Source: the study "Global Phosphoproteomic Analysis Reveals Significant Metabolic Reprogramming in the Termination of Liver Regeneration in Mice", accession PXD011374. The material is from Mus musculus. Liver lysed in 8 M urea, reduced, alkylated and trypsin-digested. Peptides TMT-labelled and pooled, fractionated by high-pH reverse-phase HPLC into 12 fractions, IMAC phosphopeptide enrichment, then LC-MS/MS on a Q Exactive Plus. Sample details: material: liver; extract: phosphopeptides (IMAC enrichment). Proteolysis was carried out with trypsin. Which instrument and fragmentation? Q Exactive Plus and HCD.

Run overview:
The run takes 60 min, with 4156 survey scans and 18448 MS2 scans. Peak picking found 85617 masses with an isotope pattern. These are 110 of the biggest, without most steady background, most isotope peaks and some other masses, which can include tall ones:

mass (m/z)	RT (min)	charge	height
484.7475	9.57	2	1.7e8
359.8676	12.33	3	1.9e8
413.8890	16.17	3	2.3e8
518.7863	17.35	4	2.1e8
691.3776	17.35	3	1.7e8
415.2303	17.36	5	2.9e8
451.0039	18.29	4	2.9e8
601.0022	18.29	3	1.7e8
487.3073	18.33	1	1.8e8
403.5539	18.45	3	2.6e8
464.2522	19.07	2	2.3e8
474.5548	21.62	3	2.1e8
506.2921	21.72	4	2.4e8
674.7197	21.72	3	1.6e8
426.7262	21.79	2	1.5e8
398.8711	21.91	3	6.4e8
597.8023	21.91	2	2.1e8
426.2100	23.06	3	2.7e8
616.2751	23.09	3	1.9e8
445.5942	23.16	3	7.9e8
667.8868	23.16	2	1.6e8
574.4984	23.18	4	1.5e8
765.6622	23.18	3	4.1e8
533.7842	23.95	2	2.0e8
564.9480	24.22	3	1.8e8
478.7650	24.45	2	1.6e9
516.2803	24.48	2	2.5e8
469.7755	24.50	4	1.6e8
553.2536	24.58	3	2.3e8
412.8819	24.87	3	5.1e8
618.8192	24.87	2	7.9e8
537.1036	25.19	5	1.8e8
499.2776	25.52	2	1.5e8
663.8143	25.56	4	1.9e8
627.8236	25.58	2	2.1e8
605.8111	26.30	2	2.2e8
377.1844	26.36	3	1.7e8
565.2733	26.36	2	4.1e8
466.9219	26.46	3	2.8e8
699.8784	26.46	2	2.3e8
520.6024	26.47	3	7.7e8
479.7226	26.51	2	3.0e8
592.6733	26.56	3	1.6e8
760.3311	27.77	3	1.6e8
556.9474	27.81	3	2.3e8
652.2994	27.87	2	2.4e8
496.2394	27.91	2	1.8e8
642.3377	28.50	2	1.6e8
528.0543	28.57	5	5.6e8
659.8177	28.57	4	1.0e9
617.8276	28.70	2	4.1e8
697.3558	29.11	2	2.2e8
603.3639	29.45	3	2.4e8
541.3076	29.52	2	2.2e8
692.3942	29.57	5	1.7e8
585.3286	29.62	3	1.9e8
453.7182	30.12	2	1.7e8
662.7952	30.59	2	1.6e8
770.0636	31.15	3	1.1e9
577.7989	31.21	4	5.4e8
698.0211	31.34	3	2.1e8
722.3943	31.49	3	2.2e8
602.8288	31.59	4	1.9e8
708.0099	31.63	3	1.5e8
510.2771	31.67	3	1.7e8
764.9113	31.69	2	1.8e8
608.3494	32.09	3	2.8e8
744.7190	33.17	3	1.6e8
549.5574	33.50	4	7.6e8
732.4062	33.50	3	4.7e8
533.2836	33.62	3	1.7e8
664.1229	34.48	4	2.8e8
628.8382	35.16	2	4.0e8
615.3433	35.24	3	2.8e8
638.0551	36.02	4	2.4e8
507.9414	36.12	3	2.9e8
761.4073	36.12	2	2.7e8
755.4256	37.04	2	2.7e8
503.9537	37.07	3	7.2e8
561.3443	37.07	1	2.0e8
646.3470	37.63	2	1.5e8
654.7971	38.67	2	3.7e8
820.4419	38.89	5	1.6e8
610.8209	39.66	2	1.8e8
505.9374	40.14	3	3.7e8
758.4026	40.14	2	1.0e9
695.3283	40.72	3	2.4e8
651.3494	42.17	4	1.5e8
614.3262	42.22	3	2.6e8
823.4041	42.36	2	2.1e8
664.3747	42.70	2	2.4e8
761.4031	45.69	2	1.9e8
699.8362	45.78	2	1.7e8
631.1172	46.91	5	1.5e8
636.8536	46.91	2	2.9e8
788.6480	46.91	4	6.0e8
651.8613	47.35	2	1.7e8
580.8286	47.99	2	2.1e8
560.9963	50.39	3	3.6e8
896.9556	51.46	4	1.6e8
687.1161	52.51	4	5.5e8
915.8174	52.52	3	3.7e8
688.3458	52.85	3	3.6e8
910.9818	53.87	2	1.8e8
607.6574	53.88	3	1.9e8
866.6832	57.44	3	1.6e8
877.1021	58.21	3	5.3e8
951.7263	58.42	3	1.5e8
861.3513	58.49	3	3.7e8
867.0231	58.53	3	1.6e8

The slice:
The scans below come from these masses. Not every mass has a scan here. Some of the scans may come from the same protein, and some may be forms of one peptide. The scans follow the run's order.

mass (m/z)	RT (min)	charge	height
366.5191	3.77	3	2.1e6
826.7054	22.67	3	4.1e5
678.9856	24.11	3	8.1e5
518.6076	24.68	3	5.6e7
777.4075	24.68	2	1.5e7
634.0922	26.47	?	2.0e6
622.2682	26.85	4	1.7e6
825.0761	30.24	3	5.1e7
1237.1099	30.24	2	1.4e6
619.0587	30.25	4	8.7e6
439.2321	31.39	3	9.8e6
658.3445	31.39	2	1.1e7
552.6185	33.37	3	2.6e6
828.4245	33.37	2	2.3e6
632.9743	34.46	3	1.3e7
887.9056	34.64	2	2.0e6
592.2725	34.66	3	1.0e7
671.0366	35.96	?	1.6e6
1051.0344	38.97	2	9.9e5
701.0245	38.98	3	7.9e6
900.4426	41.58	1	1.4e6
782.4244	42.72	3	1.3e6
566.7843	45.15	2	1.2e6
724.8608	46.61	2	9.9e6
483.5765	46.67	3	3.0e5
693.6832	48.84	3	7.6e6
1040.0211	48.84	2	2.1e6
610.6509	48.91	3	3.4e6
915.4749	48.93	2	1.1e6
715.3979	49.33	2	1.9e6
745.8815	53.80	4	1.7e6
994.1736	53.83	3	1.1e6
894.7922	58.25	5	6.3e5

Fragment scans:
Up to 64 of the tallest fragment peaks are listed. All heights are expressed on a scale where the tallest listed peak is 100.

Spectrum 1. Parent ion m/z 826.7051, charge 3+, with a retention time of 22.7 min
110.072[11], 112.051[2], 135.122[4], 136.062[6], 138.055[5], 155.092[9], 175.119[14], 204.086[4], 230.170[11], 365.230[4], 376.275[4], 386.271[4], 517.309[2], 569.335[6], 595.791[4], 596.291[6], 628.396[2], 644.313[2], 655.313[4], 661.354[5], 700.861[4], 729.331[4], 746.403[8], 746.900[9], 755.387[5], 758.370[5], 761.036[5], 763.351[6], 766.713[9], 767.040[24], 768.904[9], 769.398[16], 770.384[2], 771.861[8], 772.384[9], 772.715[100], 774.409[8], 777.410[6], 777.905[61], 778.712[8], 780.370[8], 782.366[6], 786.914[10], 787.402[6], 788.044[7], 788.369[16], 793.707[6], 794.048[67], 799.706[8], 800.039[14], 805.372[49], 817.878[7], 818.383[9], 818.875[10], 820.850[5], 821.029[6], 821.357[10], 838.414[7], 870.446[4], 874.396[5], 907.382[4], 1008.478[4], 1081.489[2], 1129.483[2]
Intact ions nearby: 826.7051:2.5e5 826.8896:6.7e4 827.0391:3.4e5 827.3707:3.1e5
What each peak is: 110.072 immonium H; 175.119 y1; 230.170 intact tag; 386.271 b1; 517.309 y5; 569.335 b3-H3PO4; 655.313 b8^2; 763.351 b10^2; 771.861 b11-H3PO4^2; 774.409 y8-CH4SO; 794.048 precursor-H3PO4^3; 805.372 precursor-CH4SO^3; 820.850 b11^2; 821.029 precursor-NH3^3; 821.357 precursor-NH3^3 iso1; 838.414 y8
Peptide: [TMT6plex]-RNS[Phospho]YRGHESEDSM[Oxidation]STLAGR [toss-up]; [TMT6plex]-RNSYRGHES[Phospho]EDSM[Oxidation]STLAGR [long shot]; [TMT6plex]-RNSY[Phospho]RGHESEDSM[Oxidation]STLAGR [long shot]
Protein: Neogenin (Neo1, P97798)

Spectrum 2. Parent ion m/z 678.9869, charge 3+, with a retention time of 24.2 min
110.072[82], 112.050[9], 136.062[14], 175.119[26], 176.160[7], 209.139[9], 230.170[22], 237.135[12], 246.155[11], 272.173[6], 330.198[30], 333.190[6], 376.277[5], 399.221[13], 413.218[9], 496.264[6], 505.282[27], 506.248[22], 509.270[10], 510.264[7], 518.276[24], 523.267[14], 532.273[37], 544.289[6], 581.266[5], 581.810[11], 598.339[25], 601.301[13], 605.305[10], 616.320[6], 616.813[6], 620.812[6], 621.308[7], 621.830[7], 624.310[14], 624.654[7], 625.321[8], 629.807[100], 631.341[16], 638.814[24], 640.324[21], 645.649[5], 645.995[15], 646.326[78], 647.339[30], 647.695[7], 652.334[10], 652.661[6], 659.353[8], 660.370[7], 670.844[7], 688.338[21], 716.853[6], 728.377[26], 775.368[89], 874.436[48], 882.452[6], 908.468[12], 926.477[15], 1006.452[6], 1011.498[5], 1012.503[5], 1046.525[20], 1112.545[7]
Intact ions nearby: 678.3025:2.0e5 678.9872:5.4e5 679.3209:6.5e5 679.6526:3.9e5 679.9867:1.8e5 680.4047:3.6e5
What each peak is: 110.072 immonium H; 175.119 y1; 209.139 HV-CO internal; 230.170 intact tag; 237.135 HV internal; 333.190 y3; 505.282 b3; 506.248 y10^2; 532.273 b9-H3PO4^2; 544.289 y5; 581.266 b9^2; 581.810 b10-H3PO4^2; 601.301 y6; 605.305 y12^2; 625.321 b11-H3PO4^2; 646.326 precursor-H3PO4^3; 659.353 b5; 688.338 y7; 716.853 y15-H3PO4^2; 728.377 b6-H3PO4; 775.368 y8; 874.436 y9; 926.477 b8-H3PO4; 1006.452 b8-H2O; 1011.498 y10; 1012.503 y10 iso1; 1112.545 y11
Peptide: [TMT6plex]-SSTPGS[Phospho]PTHVSSGPNASR [near certain]
Protein: HUWE1-associated protein modifying stress responses (Hapstr1, Q14AM7)

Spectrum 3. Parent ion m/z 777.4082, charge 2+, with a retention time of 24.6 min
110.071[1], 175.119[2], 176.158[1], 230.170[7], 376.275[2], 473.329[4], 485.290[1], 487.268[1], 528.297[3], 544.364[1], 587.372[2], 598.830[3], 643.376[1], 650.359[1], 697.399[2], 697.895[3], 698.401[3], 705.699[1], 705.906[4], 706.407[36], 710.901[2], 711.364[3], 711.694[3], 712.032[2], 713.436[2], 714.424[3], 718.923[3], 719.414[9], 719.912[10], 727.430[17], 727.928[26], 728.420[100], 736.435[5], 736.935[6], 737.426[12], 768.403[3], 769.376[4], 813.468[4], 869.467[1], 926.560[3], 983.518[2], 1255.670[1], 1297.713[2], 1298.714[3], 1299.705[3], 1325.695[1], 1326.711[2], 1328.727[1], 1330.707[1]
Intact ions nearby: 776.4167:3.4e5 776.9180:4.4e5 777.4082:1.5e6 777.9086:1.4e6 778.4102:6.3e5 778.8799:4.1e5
What each peak is: 230.170 intact tag; 376.275 y1; 473.329 y2; 485.290 y6^2; 487.268 b3-H3PO4; 587.372 y3; 643.376 b4-H3PO4; 698.401 y4-H2O; 728.420 precursor-H3PO4^2; 768.403 precursor-H2O^2; 813.468 y5; 869.467 b6-H3PO4; 983.518 b7-H3PO4
Peptide: [TMT6plex]-S[Phospho]TSRPENPK[TMT6plex] [toss-up]; [TMT6plex]-STS[Phospho]RPENPK[TMT6plex] [long shot]; [TMT6plex]-ST[Phospho]SRPENPK[TMT6plex] [long shot]
Protein: Glucocorticoid receptor (Nr3c1, P06537)

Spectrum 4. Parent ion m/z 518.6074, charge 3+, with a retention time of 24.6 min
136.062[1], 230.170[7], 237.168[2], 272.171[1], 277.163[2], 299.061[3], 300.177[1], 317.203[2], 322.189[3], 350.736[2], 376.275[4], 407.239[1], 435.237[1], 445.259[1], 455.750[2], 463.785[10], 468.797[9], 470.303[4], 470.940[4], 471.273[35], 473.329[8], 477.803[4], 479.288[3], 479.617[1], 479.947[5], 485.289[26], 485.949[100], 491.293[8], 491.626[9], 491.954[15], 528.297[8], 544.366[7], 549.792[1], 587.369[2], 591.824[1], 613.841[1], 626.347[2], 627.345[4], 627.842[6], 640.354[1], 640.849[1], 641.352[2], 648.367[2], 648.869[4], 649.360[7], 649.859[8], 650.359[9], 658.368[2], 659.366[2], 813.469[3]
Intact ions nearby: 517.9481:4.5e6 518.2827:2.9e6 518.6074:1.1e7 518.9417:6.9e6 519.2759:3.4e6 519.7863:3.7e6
What each peak is: 230.170 intact tag; 237.168 y2^2; 317.203 b1; 322.189 b4-H3PO4^2; 376.275 y1; 407.239 y5^2; 435.237 b6-H3PO4^2; 473.329 y2; 485.289 y6^2; 485.949 precursor-H3PO4^3; 587.369 y3; 813.469 y5
Peptide: [TMT6plex]-STS[Phospho]RPENPK[TMT6plex] [likely]; [TMT6plex]-ST[Phospho]SRPENPK[TMT6plex] [long shot]
Protein: Glucocorticoid receptor (Nr3c1, P06537)

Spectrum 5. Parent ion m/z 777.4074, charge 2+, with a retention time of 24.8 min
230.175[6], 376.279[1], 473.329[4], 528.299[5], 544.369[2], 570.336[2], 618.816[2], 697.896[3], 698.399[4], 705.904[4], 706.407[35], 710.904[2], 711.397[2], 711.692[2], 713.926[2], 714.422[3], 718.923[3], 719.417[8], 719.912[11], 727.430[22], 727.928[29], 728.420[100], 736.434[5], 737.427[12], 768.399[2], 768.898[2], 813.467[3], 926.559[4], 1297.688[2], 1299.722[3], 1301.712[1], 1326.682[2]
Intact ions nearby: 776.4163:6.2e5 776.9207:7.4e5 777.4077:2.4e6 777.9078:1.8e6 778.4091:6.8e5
What each peak is: 376.279 y1; 473.329 y2; 570.336 y3-NH3; 698.399 y4-H2O; 728.420 precursor-H3PO4^2; 768.399 precursor-H2O^2; 768.898 precursor-NH3^2; 813.467 y5
Peptide: [TMT6plex]-S[Phospho]TSRPENPK[TMT6plex] [toss-up]; [TMT6plex]-STS[Phospho]RPENPK[TMT6plex] [long shot]; [TMT6plex]-ST[Phospho]SRPENPK[TMT6plex] [long shot]
Protein: Glucocorticoid receptor (Nr3c1, P06537)

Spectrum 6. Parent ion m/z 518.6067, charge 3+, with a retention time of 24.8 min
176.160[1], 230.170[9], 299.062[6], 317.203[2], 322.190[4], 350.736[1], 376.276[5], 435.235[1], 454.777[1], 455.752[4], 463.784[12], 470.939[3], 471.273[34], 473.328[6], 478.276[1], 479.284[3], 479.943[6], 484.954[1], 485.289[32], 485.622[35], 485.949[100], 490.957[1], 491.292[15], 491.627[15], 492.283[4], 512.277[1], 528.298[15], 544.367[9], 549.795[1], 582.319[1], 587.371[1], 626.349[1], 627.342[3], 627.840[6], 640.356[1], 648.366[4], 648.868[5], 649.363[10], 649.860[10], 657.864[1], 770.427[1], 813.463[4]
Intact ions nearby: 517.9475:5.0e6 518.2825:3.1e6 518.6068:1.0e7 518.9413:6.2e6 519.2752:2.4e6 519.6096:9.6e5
What each peak is: 230.170 intact tag; 317.203 b1; 322.190 b4-H3PO4^2; 376.276 y1; 435.235 b6-H3PO4^2; 473.328 y2; 485.289 y6^2; 485.949 precursor-H3PO4^3; 587.371 y3; 813.463 y5
Peptide: [TMT6plex]-STS[Phospho]RPENPK[TMT6plex] [likely]; [TMT6plex]-ST[Phospho]SRPENPK[TMT6plex] [long shot]
Protein: Glucocorticoid receptor (Nr3c1, P06537)

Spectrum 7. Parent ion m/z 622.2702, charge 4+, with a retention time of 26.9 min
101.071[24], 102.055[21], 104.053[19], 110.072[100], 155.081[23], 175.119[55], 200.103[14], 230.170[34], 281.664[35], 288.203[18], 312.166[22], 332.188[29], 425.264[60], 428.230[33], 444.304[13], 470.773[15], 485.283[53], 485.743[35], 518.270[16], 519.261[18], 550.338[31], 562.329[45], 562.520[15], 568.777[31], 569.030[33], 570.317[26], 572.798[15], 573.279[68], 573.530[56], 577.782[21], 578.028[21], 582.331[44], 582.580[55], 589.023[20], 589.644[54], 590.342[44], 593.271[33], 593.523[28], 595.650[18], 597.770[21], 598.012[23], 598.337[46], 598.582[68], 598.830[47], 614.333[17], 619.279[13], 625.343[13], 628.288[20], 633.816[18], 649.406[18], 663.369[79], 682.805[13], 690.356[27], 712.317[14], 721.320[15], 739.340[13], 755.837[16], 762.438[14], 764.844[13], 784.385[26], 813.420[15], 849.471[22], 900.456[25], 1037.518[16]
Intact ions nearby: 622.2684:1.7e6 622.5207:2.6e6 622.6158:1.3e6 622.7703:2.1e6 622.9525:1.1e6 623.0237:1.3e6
What each peak is: 101.071 immonium Q; 102.055 immonium E; 110.072 immonium H; 175.119 y1; 230.170 intact tag; 281.664 y4^2; 288.203 y2; 332.188 y5^2; 425.264 y3; 428.230 b5-H3PO4^2; 485.743 b6-H3PO4^2; 518.270 y9^2; 597.770 precursor-H3PO4^4; 663.369 y5; 762.438 y6; 849.471 y7
Peptide: [TMT6plex]-REEQT[Phospho]DTS[Phospho]DGESVTHHIR [likely]; [TMT6plex]-REEQT[Phospho]DT[Phospho]SDGESVTHHIR [long shot]
Protein: Guanine nucleotide-binding protein-like 1 (Gnl1, P36916)

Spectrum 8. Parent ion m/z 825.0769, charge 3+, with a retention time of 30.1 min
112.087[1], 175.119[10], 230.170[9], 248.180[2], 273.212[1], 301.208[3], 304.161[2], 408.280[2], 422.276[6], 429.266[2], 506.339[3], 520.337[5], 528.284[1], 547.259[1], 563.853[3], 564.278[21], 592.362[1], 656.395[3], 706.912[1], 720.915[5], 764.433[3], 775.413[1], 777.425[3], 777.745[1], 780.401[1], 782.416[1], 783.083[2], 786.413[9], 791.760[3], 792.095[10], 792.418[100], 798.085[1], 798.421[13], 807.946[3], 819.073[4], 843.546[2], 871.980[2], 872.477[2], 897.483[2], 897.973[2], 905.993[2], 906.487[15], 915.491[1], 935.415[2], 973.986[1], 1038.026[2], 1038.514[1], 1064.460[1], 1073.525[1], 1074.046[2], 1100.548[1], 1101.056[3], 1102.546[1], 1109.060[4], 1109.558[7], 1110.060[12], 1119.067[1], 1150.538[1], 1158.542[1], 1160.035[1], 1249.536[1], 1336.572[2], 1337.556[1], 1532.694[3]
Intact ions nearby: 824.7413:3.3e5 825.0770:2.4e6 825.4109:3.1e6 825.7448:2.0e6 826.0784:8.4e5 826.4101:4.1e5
What each peak is: 112.087 immonium R-NH3; 175.119 y1; 230.170 intact tag; 273.212 a1; 301.208 b1; 304.161 y2; 422.276 b4^2; 429.266 b2; 520.337 b6^2; 563.853 b7^2; 564.278 y4; 592.362 b8^2; 656.395 b9^2; 720.915 b10^2; 764.433 b11^2; 792.418 precursor-H3PO4^3; 807.946 b12^2; 819.073 precursor-H2O^3; 843.546 b4; 871.980 b13^2; 872.477 b13^2 iso1; 906.487 b14-H3PO4^2; 935.415 y8-H3PO4; 973.986 y16-H3PO4^2; 1038.026 y17-H3PO4^2; 1064.460 y9-H3PO4; 1101.056 b17-H3PO4^2; 1249.536 y11-H3PO4; 1336.572 y12-H3PO4; 1532.694 y14-H3PO4
Peptide: [TMT6plex]-AQGK[TMT6plex]PVSGQESSQS[Phospho]PYER [near certain]
Protein: Protein transport protein Sec31A (Sec31a, Q3UPL0)

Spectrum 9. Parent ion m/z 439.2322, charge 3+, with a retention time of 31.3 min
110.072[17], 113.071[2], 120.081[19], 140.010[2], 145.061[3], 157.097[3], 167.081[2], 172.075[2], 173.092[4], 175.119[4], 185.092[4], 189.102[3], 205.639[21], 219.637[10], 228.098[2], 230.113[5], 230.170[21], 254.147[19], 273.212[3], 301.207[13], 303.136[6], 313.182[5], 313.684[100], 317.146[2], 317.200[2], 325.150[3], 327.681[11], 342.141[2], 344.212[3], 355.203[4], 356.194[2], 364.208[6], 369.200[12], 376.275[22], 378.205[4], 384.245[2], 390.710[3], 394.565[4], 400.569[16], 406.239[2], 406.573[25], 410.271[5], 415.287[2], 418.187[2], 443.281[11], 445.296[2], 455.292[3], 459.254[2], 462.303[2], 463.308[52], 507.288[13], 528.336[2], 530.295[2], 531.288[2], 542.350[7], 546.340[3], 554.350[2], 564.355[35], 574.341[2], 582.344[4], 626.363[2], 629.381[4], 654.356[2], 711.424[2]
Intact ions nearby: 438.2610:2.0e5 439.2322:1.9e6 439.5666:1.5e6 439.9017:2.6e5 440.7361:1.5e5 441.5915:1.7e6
What each peak is: 110.072 immonium H; 120.081 immonium F; 219.637 b2^2; 230.170 intact tag; 254.147 b3-H3PO4^2; 273.212 a1; 301.207 b1; 303.136 b3^2; 327.681 b4-H3PO4^2; 376.275 y1; 378.205 b5-H3PO4^2; 406.573 precursor-H3PO4^3; 410.271 a2; 418.187 b5-H2O^2; 445.296 y2-H2O; 459.254 y6-H3PO4^2; 463.308 y2; 507.288 b3-H3PO4; 546.340 y3-H2O; 564.355 y3; 654.356 b4-H3PO4; 711.424 y4
Peptide: [TMT6plex]-AHS[Phospho]FTSK[TMT6plex] [near certain]
Protein: SH3 domain-binding protein 2 (Sh3bp2, Q06649)

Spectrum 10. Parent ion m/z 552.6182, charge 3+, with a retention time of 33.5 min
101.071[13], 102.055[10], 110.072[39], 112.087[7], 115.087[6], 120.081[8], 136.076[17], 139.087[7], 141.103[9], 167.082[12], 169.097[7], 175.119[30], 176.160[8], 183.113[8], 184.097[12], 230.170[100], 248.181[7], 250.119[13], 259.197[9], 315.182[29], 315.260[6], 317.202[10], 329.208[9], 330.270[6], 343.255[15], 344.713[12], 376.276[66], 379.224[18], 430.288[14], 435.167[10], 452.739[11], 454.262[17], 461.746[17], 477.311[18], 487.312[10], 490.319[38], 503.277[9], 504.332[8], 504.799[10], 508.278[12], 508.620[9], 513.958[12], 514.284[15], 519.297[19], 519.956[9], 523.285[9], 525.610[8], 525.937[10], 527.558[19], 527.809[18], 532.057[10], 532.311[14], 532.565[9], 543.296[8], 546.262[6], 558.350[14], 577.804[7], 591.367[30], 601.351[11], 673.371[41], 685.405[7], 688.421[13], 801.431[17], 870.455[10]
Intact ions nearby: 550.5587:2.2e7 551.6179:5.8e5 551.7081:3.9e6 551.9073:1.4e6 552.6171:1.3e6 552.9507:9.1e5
What each peak is: 101.071 immonium Q; 230.170 intact tag; 315.260 a1; 343.255 b1; 344.713 y4^2; 376.276 y1; 379.224 y5-H3PO4^2; 430.288 b2; 490.319 y2; 519.956 precursor-H3PO4^3; 558.350 b3; 591.367 y3; 673.371 b4; 688.421 y4; 801.431 b5; 870.455 b6-H3PO4
Peptide: [TMT6plex]-ISQDQS[Phospho]PTNK[TMT6plex] [near certain]
Protein: G protein-coupled receptor, family C, group 5, member C (Gprc5c, I7HPW4)

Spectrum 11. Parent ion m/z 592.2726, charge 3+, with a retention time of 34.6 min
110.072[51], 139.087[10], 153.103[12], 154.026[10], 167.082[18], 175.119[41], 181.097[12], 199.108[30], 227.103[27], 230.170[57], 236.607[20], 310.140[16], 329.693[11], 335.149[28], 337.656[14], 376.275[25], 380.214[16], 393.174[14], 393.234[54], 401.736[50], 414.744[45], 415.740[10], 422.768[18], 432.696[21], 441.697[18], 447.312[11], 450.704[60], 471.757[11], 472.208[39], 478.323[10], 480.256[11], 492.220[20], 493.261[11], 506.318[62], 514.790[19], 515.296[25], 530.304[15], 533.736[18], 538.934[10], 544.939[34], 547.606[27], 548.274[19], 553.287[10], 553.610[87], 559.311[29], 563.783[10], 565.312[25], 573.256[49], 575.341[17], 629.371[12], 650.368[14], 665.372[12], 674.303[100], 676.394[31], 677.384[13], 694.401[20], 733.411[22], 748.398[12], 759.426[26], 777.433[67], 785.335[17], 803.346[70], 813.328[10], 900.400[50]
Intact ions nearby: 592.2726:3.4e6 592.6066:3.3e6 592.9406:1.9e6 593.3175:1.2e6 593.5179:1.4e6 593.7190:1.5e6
What each peak is: 110.072 immonium H; 175.119 y1; 199.108 PE-CO internal; 227.103 PE internal; 230.170 intact tag; 236.607 y3^2; 335.149 y2; 337.656 y5^2; 393.174 y6-H2O^2; 393.234 b1; 441.697 y7-H2O^2; 450.704 y7^2; 472.208 y3; 478.323 a2; 492.220 y8-H3PO4^2; 506.318 b2; 573.256 y4; 575.341 b3-H2O; 674.303 y5; 694.401 b4; 777.433 b5-H3PO4; 785.335 y6-H2O; 803.346 y6; 900.400 y7
Peptide: [TMT6plex]-YLSTT[Phospho]PETTHC[Carbamidomethyl]R [very likely]; [TMT6plex]-YLS[Phospho]TTPETTHC[Carbamidomethyl]R [long shot]
Protein: Zinc finger and BTB domain-containing protein 20 (Zbtb20, Q8K0L9)

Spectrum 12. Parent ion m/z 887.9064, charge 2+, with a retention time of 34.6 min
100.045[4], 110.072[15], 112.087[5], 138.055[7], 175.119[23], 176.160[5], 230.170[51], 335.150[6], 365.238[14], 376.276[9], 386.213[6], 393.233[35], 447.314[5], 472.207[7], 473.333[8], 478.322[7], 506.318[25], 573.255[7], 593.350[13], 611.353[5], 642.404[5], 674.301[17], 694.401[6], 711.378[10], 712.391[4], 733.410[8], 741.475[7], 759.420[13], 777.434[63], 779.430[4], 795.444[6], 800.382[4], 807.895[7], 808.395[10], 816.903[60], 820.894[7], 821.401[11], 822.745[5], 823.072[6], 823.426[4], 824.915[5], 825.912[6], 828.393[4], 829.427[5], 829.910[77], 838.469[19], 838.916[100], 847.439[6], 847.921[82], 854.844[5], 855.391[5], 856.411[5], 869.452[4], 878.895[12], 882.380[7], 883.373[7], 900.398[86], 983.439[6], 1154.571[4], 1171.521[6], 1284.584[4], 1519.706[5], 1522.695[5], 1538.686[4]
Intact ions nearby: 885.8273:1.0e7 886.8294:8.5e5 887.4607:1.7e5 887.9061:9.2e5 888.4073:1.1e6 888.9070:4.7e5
Same neutral mass as scan 11, in a different charge state and at about the same time. Recurring here: scan 11's b2, b4, y1, y2, y3, y4, y5 and y7.
What each peak is: 110.072 immonium H; 112.087 immonium R-NH3; 175.119 y1; 230.170 intact tag; 335.150 y2; 365.238 a1; 393.233 b1; 472.207 y3; 478.322 a2; 506.318 b2; 573.255 y4; 593.350 b3; 674.301 y5; 694.401 b4; 777.434 b5-H3PO4; 838.916 precursor-H3PO4^2; 878.895 precursor-H2O^2; 882.380 y7-H2O; 883.373 y7-NH3; 900.398 y7; 983.439 y8-H3PO4; 1171.521 y10-H3PO4
Peptide: [TMT6plex]-YLSTT[Phospho]PETTHC[Carbamidomethyl]R [near certain]
Protein: Zinc finger and BTB domain-containing protein 20 (Zbtb20, Q8K0L9)

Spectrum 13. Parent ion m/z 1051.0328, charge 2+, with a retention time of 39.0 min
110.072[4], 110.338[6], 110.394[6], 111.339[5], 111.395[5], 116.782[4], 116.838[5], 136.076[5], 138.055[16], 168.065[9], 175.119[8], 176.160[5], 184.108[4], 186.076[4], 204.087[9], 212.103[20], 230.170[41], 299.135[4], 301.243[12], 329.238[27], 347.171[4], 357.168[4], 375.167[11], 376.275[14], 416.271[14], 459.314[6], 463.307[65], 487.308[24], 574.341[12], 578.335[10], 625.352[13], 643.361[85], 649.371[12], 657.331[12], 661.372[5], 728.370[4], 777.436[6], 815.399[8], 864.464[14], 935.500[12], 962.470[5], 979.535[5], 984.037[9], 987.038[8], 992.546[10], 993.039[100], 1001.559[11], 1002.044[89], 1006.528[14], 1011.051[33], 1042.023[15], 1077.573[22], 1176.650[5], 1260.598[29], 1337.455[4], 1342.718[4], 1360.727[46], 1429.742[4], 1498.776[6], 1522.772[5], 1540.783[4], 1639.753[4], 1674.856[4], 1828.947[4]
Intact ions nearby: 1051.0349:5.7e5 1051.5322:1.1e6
What each peak is: 230.170 intact tag; 301.243 a1; 329.238 b1; 376.275 y1; 416.271 b2; 459.314 a3; 463.307 y2; 487.308 b3; 574.341 b4; 578.335 y3; 643.361 b5-H3PO4; 649.371 y4; 777.436 y5; 864.464 y6; 935.500 y7; 1002.044 precursor-H3PO4^2; 1006.528 y8; 1042.023 precursor-H2O^2; 1077.573 y9; 1176.650 y10; 1342.718 y12-H2O; 1360.727 y12; 1429.742 y13-H3PO4; 1540.783 b15-H3PO4; 1674.856 y16-H3PO4
Peptide: [TMT6plex]-VSASS[Phospho]PSVAAASQADSK[TMT6plex] [very likely]; [TMT6plex]-VSASSPS[Phospho]VAAASQADSK[TMT6plex] [long shot]
Protein: Glucocorticoid receptor (Nr3c1, P06537)

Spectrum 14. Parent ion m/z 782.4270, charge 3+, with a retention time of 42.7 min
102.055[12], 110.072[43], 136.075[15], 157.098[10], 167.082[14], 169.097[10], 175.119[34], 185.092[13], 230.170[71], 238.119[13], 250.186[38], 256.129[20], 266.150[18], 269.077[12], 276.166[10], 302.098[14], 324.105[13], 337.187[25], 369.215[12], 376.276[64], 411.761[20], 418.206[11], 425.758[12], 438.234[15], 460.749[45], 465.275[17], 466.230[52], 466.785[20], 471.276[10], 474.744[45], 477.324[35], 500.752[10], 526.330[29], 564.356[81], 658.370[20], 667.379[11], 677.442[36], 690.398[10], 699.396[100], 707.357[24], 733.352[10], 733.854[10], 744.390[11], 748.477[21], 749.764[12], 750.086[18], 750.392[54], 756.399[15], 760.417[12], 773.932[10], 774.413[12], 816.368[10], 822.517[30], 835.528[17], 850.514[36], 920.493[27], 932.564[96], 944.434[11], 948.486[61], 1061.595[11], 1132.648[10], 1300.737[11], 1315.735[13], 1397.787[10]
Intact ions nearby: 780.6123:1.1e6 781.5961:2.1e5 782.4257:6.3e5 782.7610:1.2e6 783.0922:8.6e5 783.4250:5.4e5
What each peak is: 102.055 immonium E; 157.098 PS-CO internal; 167.082 PS-H2O internal; 169.097 PA internal; 185.092 PS internal; 230.170 intact tag; 238.119 PSA-H2O internal; 256.129 PSA internal; 266.150 PPA internal; 337.187 PPAA internal; 369.215 b6-H3PO4^2; 376.276 y1; 418.206 b6^2; 425.758 b7-H3PO4^2; 466.230 b7-NH3^2; 466.785 y7^2; 474.744 b7^2; 477.324 y2; 526.330 b3-H3PO4; 564.356 y3; 658.370 b12-H3PO4^2; 677.442 y4; 690.398 y12-H2O^2; 699.396 y12^2; 707.357 b12^2; 748.477 y5; 749.764 precursor-H3PO4^3; 850.514 b7-H3PO4; 920.493 a7; 932.564 y7; 948.486 b7; 1061.595 y8; 1132.648 y9; 1300.737 y11; 1315.735 b12-H3PO4; 1397.787 y12
Peptide: [TMT6plex]-RAS[Phospho]GPGIPPAAEPSALSTK[TMT6plex] [near certain]
Protein: Receptor tyrosine-protein kinase erbB-3 (Erbb3, Q61526)

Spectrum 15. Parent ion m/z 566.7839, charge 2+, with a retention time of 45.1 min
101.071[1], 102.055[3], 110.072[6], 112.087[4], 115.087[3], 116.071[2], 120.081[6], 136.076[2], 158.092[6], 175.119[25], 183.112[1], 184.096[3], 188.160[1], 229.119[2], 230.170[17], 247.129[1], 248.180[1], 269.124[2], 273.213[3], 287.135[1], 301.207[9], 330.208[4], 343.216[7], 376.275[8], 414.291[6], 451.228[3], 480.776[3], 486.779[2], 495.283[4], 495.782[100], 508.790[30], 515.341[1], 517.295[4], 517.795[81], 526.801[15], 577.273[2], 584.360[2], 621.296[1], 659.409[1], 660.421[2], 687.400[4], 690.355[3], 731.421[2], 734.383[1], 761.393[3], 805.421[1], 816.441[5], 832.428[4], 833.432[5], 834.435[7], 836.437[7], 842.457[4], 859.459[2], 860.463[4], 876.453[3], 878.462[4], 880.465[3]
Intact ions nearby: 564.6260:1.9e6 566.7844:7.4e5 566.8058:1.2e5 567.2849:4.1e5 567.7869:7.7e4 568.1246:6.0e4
What each peak is: 102.055 immonium E; 112.087 immonium R-NH3; 120.081 immonium F; 158.092 y1-NH3; 175.119 y1; 230.170 intact tag; 273.213 a1; 287.135 y2-NH3; 301.207 b1; 414.291 b2; 451.228 y3; 515.341 b3; 517.795 precursor-H3PO4^2; 584.360 b4-H3PO4; 621.296 y5-H3PO4; 731.421 b5-H3PO4; 734.383 y6-H3PO4; 860.463 b6-H3PO4
Peptide: [TMT6plex]-ALTS[Phospho]FER [very likely]
Protein: Trifunctional enzyme subunit alpha, mitochondrial (Hadha, Q8BMS1)

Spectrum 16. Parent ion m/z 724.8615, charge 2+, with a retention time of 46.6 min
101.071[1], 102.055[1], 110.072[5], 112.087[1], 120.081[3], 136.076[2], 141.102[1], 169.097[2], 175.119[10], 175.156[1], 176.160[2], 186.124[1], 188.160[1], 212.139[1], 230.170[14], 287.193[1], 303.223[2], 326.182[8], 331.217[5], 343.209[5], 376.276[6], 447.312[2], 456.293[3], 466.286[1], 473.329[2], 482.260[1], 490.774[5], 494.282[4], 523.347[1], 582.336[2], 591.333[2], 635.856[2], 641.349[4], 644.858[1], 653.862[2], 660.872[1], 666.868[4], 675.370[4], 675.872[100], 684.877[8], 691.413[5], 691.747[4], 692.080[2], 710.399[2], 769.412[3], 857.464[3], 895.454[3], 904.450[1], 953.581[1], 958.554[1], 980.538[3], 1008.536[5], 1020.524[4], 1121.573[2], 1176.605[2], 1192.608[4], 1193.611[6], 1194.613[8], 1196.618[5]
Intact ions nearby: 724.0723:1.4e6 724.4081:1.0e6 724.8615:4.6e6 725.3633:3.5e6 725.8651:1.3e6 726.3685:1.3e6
What each peak is: 101.071 immonium Q; 112.087 immonium R-NH3; 120.081 immonium F; 136.076 immonium Y; 141.102 PA-CO internal; 169.097 PA internal; 175.119 y1; 230.170 intact tag; 303.223 a1; 326.182 y3-NH3; 331.217 b1; 343.209 y3; 456.293 y4; 466.286 a2; 494.282 b2; 582.336 y6-H3PO4; 641.349 b3; 675.872 precursor-H3PO4^2; 710.399 y7-H3PO4; 769.412 b4; 857.464 y8-H3PO4; 895.454 b6-H3PO4; 1008.536 b7-H3PO4; 1020.524 y9-H3PO4
Peptide: [TMT6plex]-TYFQGS[Phospho]LPAR [near certain]
Protein: 2-iminobutanoate/2-iminopropanoate deaminase (Rida, P52760)

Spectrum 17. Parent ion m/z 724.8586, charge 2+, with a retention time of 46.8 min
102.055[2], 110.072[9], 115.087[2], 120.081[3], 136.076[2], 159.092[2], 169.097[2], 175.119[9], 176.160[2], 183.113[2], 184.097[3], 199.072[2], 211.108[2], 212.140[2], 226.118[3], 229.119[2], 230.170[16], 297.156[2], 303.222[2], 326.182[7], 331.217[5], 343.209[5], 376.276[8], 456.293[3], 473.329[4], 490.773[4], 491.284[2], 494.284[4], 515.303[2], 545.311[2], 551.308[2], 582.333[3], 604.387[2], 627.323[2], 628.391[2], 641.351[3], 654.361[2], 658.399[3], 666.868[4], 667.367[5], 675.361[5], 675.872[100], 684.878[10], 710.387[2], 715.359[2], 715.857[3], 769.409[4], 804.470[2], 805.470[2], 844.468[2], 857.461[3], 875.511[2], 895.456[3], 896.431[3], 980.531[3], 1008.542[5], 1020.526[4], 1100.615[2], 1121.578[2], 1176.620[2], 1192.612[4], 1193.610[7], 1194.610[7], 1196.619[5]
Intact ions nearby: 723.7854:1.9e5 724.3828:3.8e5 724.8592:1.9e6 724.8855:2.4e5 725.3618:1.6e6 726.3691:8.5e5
Same precursor as scan 16 and at about the same time. The peaks in common include that scan's b1, b2, b3, b4, y1, y3 and y4.
What each peak is: 120.081 immonium F; 136.076 immonium Y; 169.097 PA internal; 175.119 y1; 230.170 intact tag; 303.222 a1; 326.182 y3-NH3; 331.217 b1; 343.209 y3; 456.293 y4; 494.284 b2; 582.333 y6-H3PO4; 641.351 b3; 675.872 precursor-H3PO4^2; 715.857 precursor-H2O^2; 769.409 b4; 857.461 y8-H3PO4; 895.456 b6-H3PO4; 1008.542 b7-H3PO4; 1020.526 y9-H3PO4; 1176.620 b9-H3PO4
Peptide: [TMT6plex]-TYFQGS[Phospho]LPAR [near certain]
Protein: 2-iminobutanoate/2-iminopropanoate deaminase (Rida, P52760)

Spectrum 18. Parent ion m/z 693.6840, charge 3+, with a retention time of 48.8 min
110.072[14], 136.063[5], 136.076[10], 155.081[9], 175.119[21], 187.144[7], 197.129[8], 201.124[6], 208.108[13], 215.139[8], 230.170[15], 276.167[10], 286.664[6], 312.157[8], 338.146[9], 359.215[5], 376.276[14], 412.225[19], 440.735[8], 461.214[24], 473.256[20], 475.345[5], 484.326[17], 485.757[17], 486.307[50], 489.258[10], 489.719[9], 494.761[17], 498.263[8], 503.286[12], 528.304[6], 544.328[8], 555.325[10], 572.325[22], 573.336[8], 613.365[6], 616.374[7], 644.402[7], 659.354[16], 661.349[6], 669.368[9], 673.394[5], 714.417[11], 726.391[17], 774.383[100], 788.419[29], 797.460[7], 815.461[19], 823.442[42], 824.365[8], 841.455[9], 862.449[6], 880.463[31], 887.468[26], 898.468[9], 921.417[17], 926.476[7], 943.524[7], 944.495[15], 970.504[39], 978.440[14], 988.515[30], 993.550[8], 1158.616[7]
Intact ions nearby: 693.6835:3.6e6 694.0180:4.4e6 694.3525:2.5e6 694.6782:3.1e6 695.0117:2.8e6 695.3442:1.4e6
What each peak is: 155.081 GP internal; 175.119 y1; 187.144 LT-CO internal; 197.129 LT-H2O internal; 215.139 LT internal; 230.170 intact tag; 276.167 y2; 359.215 b1; 412.225 y8-H3PO4^2; 440.735 y9-H3PO4^2; 461.214 y8^2; 473.256 b2; 486.307 y4; 489.719 y9^2; 544.328 a3; 555.325 y5-H3PO4; 572.325 b3; 659.354 b4; 669.368 y6-H3PO4; 726.391 y7-H3PO4; 774.383 b5; 823.442 y8-H3PO4; 824.365 y7; 880.463 y9-H3PO4; 887.468 b6; 921.417 y8; 970.504 b7-H2O; 978.440 y9; 988.515 b7; 993.550 y10-H3PO4; 1158.616 b9
Peptide: [TMT6plex]-ENVSDLTLGPGNS[Phospho]PITR [near certain]
Protein: AMMECR1-like protein (Ammecr1l, Q8JZZ6)

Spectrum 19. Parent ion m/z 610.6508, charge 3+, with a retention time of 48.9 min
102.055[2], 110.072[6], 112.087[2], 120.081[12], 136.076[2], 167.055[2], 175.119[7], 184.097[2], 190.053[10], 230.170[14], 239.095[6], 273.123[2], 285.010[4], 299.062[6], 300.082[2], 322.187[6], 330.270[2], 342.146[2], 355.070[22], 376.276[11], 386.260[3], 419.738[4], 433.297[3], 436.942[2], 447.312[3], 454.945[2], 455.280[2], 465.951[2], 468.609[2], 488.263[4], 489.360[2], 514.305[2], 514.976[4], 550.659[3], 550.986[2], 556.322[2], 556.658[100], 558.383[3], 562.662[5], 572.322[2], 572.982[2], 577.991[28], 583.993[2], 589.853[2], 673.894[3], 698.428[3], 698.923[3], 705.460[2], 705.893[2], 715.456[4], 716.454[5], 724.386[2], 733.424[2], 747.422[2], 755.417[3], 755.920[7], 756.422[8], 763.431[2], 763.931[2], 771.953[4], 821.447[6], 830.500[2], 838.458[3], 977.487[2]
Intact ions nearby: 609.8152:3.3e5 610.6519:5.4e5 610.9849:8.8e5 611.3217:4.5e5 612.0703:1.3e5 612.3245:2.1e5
What each peak is: 112.087 immonium R-NH3; 120.081 immonium F; 175.119 y1; 190.053 b1; 230.170 intact tag; 273.123 b2-CH4SO; 322.187 y2; 419.738 y7-H3PO4^2; 488.263 y4-H3PO4; 558.383 SLK[TMT6plex] internal; 577.991 precursor-H3PO4^3; 698.428 y10-H3PO4^2; 698.923 y10-H3PO4^2 iso1; 705.893 b10-H3PO4^2; 747.422 y10^2; 771.953 y11-H3PO4^2; 830.500 b5-CH4SO; 838.458 y7-H3PO4
Peptide: [Acetyl]-M[Oxidation]FSLK[TMT6plex]PPRPS[Phospho]FR [very likely]
Protein: Myotubularin-related protein 10 (Mtmr10, Q7TPM9)

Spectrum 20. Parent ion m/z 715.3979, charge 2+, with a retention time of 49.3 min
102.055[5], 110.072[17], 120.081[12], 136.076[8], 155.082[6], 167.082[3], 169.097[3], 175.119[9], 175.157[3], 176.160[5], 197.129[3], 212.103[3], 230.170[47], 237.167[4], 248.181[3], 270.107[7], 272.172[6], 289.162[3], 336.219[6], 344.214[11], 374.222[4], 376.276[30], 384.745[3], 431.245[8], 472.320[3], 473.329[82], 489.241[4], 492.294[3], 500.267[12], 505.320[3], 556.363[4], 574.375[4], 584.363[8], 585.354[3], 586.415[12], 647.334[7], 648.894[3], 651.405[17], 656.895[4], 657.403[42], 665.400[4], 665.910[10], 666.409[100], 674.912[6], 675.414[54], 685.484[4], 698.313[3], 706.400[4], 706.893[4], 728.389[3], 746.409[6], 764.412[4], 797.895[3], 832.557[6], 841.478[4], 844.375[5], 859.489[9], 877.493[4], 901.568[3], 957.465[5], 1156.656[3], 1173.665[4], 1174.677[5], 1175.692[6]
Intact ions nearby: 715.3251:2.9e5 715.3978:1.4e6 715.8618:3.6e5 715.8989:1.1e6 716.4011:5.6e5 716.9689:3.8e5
What each peak is: 120.081 immonium F; 230.170 intact tag; 344.214 b1; 376.276 y1; 431.245 b2; 473.329 y2; 500.267 b3-H3PO4; 586.415 y3; 647.334 b4-H3PO4; 666.409 precursor-H3PO4^2; 685.484 y4; 746.409 b5-H3PO4; 832.557 y5; 844.375 b5; 859.489 b6-H3PO4; 901.568 y6-H3PO4; 957.465 b6
Peptide: [TMT6plex]-NSS[Phospho]FVLPK[TMT6plex] [near certain]
Protein: Ras and Rab interactor 2 (Rin2, Q9D684)

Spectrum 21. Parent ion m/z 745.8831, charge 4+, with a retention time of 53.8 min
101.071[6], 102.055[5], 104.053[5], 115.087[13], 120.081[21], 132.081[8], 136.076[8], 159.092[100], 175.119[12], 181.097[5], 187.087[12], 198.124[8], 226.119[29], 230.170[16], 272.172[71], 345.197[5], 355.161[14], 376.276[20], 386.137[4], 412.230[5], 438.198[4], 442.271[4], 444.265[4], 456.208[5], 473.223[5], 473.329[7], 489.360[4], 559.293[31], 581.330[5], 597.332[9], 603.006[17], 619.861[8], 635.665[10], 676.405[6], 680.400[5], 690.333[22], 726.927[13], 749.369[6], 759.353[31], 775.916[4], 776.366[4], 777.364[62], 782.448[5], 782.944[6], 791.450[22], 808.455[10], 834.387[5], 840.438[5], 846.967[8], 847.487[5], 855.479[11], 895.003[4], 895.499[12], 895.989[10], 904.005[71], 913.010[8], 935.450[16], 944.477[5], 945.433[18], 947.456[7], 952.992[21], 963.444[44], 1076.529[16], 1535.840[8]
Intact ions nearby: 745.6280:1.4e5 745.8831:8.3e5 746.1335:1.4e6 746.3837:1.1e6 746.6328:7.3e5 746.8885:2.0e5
What each peak is: 101.071 immonium Q; 102.055 immonium E; 104.053 immonium M; 159.092 immonium W; 175.119 y1; 198.124 PQ-CO internal; 226.119 PQ internal; 230.170 intact tag; 272.172 y2; 345.197 b1; 355.161 PQE internal; 412.230 y4-H3PO4; 442.271 y6-H3PO4^2; 444.265 b2; 456.208 PQET internal; 559.293 b3; 619.861 y9-H3PO4^2; 635.665 y14^3; 676.405 y10-H3PO4^2; 690.333 b4; 726.927 y11-H3PO4^2; 749.369 a5; 759.353 b5-H2O; 775.916 y11^2; 777.364 b5; 791.450 y12-H3PO4^2; 840.438 y12^2; 855.479 y13-H3PO4^2; 904.005 y14-H3PO4^2; 935.450 a6; 944.477 y14-NH3^2; 945.433 b6-H2O; 952.992 y14^2; 963.444 b6; 1076.529 b7
Peptide: [TMT6plex]-DVDMSWIPQETLNQINK[TMT6plex]AS[Phospho]PR [near certain]
Protein: Translocon-associated protein subunit alpha (Ssr1, Q9CY50)

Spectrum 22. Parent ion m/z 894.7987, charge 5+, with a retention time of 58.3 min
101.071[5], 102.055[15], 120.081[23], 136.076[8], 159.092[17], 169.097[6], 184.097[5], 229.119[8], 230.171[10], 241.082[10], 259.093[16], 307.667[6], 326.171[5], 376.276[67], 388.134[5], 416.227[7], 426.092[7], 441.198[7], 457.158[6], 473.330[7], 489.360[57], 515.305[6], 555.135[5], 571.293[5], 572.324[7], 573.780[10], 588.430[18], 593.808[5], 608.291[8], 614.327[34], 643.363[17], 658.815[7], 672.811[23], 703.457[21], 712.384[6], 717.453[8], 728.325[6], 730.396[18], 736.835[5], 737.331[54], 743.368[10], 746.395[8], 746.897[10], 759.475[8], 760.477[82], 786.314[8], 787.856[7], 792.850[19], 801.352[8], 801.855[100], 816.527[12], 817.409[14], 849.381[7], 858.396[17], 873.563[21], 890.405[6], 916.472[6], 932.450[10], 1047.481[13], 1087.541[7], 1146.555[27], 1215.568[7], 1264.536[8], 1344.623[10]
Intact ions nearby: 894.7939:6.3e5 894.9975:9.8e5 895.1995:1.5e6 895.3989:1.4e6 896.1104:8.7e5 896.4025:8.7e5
What each peak is: 101.071 immonium Q; 102.055 immonium E; 159.092 immonium W; 230.171 intact tag; 307.667 y6^2; 416.227 y4; 515.305 b3; 572.324 b4; 614.327 y6; 643.363 b5; 712.384 b6-H2O; 730.396 b6; 743.368 y7; 858.396 y16-H3PO4^2; 890.405 y8; 916.472 b7; 1087.541 b9
Peptide: [TMT6plex]-DVAGASWGNVSGEEEEEEDGPAVLVEQLTDS[Phospho]AM[Oxidation]EPTGPSR [toss-up]; [TMT6plex]-DVAGASWGNVS[Phospho]GEEEEEEDGPAVLVEQLTDSAM[Oxidation]EPTGPSR [long shot]; [TMT6plex]-DVAGASWGNVSGEEEEEEDGPAVLVEQLT[Phospho]DSAM[Oxidation]EPTGPSR [long shot]
Protein: Guanine nucleotide-binding protein-like 1 (Gnl1, P36916)

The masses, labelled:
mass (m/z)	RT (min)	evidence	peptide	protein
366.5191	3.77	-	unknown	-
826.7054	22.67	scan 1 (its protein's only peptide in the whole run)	[TMT6plex]-RNS[Phospho]YRGHESEDSM[Oxidation]STLAGR (site uncertain)	Neo1 (rests on one peptide)
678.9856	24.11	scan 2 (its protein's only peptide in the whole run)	[TMT6plex]-SSTPGS[Phospho]PTHVSSGPNASR	Hapstr1 (rests on one peptide)
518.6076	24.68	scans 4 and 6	[TMT6plex]-STS[Phospho]RPENPK[TMT6plex] (site uncertain)	Nr3c1
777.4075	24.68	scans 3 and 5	[TMT6plex]-S[Phospho]TSRPENPK[TMT6plex] (site uncertain)	Nr3c1
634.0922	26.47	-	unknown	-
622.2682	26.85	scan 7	[TMT6plex]-REEQT[Phospho]DTS[Phospho]DGESVTHHIR (site uncertain)	Gnl1
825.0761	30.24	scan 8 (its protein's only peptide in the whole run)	[TMT6plex]-AQGK[TMT6plex]PVSGQESSQS[Phospho]PYER	Sec31a (rests on one peptide)
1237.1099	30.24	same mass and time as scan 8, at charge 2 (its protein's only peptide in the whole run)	[TMT6plex]-AQGK[TMT6plex]PVSGQESSQS[Phospho]PYER	Sec31a (rests on one peptide)
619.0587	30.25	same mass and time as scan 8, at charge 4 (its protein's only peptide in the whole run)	[TMT6plex]-AQGK[TMT6plex]PVSGQESSQS[Phospho]PYER	Sec31a (rests on one peptide)
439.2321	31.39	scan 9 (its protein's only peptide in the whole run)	[TMT6plex]-AHS[Phospho]FTSK[TMT6plex]	Sh3bp2 (rests on one peptide)
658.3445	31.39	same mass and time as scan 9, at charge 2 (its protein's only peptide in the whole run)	[TMT6plex]-AHS[Phospho]FTSK[TMT6plex]	Sh3bp2 (rests on one peptide)
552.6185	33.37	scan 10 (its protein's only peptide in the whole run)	[TMT6plex]-ISQDQS[Phospho]PTNK[TMT6plex]	Gprc5c (rests on one peptide)
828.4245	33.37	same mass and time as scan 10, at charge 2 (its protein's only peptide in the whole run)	[TMT6plex]-ISQDQS[Phospho]PTNK[TMT6plex]	Gprc5c (rests on one peptide)
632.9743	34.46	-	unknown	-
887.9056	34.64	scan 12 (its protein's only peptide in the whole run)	[TMT6plex]-YLSTT[Phospho]PETTHC[Carbamidomethyl]R	Zbtb20 (rests on one peptide)
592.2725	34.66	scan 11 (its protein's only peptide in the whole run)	[TMT6plex]-YLSTT[Phospho]PETTHC[Carbamidomethyl]R (site uncertain)	Zbtb20 (rests on one peptide)
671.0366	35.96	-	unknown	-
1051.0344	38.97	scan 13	[TMT6plex]-VSASS[Phospho]PSVAAASQADSK[TMT6plex] (site uncertain)	Nr3c1
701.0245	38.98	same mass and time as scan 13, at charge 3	[TMT6plex]-VSASS[Phospho]PSVAAASQADSK[TMT6plex] (site uncertain)	Nr3c1
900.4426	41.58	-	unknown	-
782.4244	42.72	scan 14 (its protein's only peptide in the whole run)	[TMT6plex]-RAS[Phospho]GPGIPPAAEPSALSTK[TMT6plex]	Erbb3 (rests on one peptide)
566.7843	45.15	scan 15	[TMT6plex]-ALTS[Phospho]FER	Hadha
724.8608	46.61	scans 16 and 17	[TMT6plex]-TYFQGS[Phospho]LPAR	Rida
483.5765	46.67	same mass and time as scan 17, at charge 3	[TMT6plex]-TYFQGS[Phospho]LPAR	Rida
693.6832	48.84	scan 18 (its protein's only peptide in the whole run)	[TMT6plex]-ENVSDLTLGPGNS[Phospho]PITR	Ammecr1l (rests on one peptide)
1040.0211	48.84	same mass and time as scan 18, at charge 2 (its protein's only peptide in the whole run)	[TMT6plex]-ENVSDLTLGPGNS[Phospho]PITR	Ammecr1l (rests on one peptide)
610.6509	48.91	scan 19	[Acetyl]-M[Oxidation]FSLK[TMT6plex]PPRPS[Phospho]FR	Mtmr10
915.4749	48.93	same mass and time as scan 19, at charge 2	[Acetyl]-M[Oxidation]FSLK[TMT6plex]PPRPS[Phospho]FR	Mtmr10
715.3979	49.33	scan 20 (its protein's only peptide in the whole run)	[TMT6plex]-NSS[Phospho]FVLPK[TMT6plex]	Rin2 (rests on one peptide)
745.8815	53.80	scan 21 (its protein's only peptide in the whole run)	[TMT6plex]-DVDMSWIPQETLNQINK[TMT6plex]AS[Phospho]PR	Ssr1 (rests on one peptide)
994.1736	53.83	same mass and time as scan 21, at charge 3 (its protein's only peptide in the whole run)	[TMT6plex]-DVDMSWIPQETLNQINK[TMT6plex]AS[Phospho]PR	Ssr1 (rests on one peptide)
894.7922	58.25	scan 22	[TMT6plex]-DVAGASWGNVSGEEEEEEDGPAVLVEQLTDS[Phospho]AM[Oxidation]EPTGPSR (site uncertain)	Gnl1

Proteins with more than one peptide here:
- Scans 3, 4, 5, 6 and 13: 2 peptides of Glucocorticoid receptor (Nr3c1, P06537). These scans cover residues 42-58 and 150-158 of its 792 residues.
- Scans 7 and 22: 2 peptides of Guanine nucleotide-binding protein-like 1 (Gnl1, P36916). These scans cover residues 44-61 and 314-353 of its 607 residues.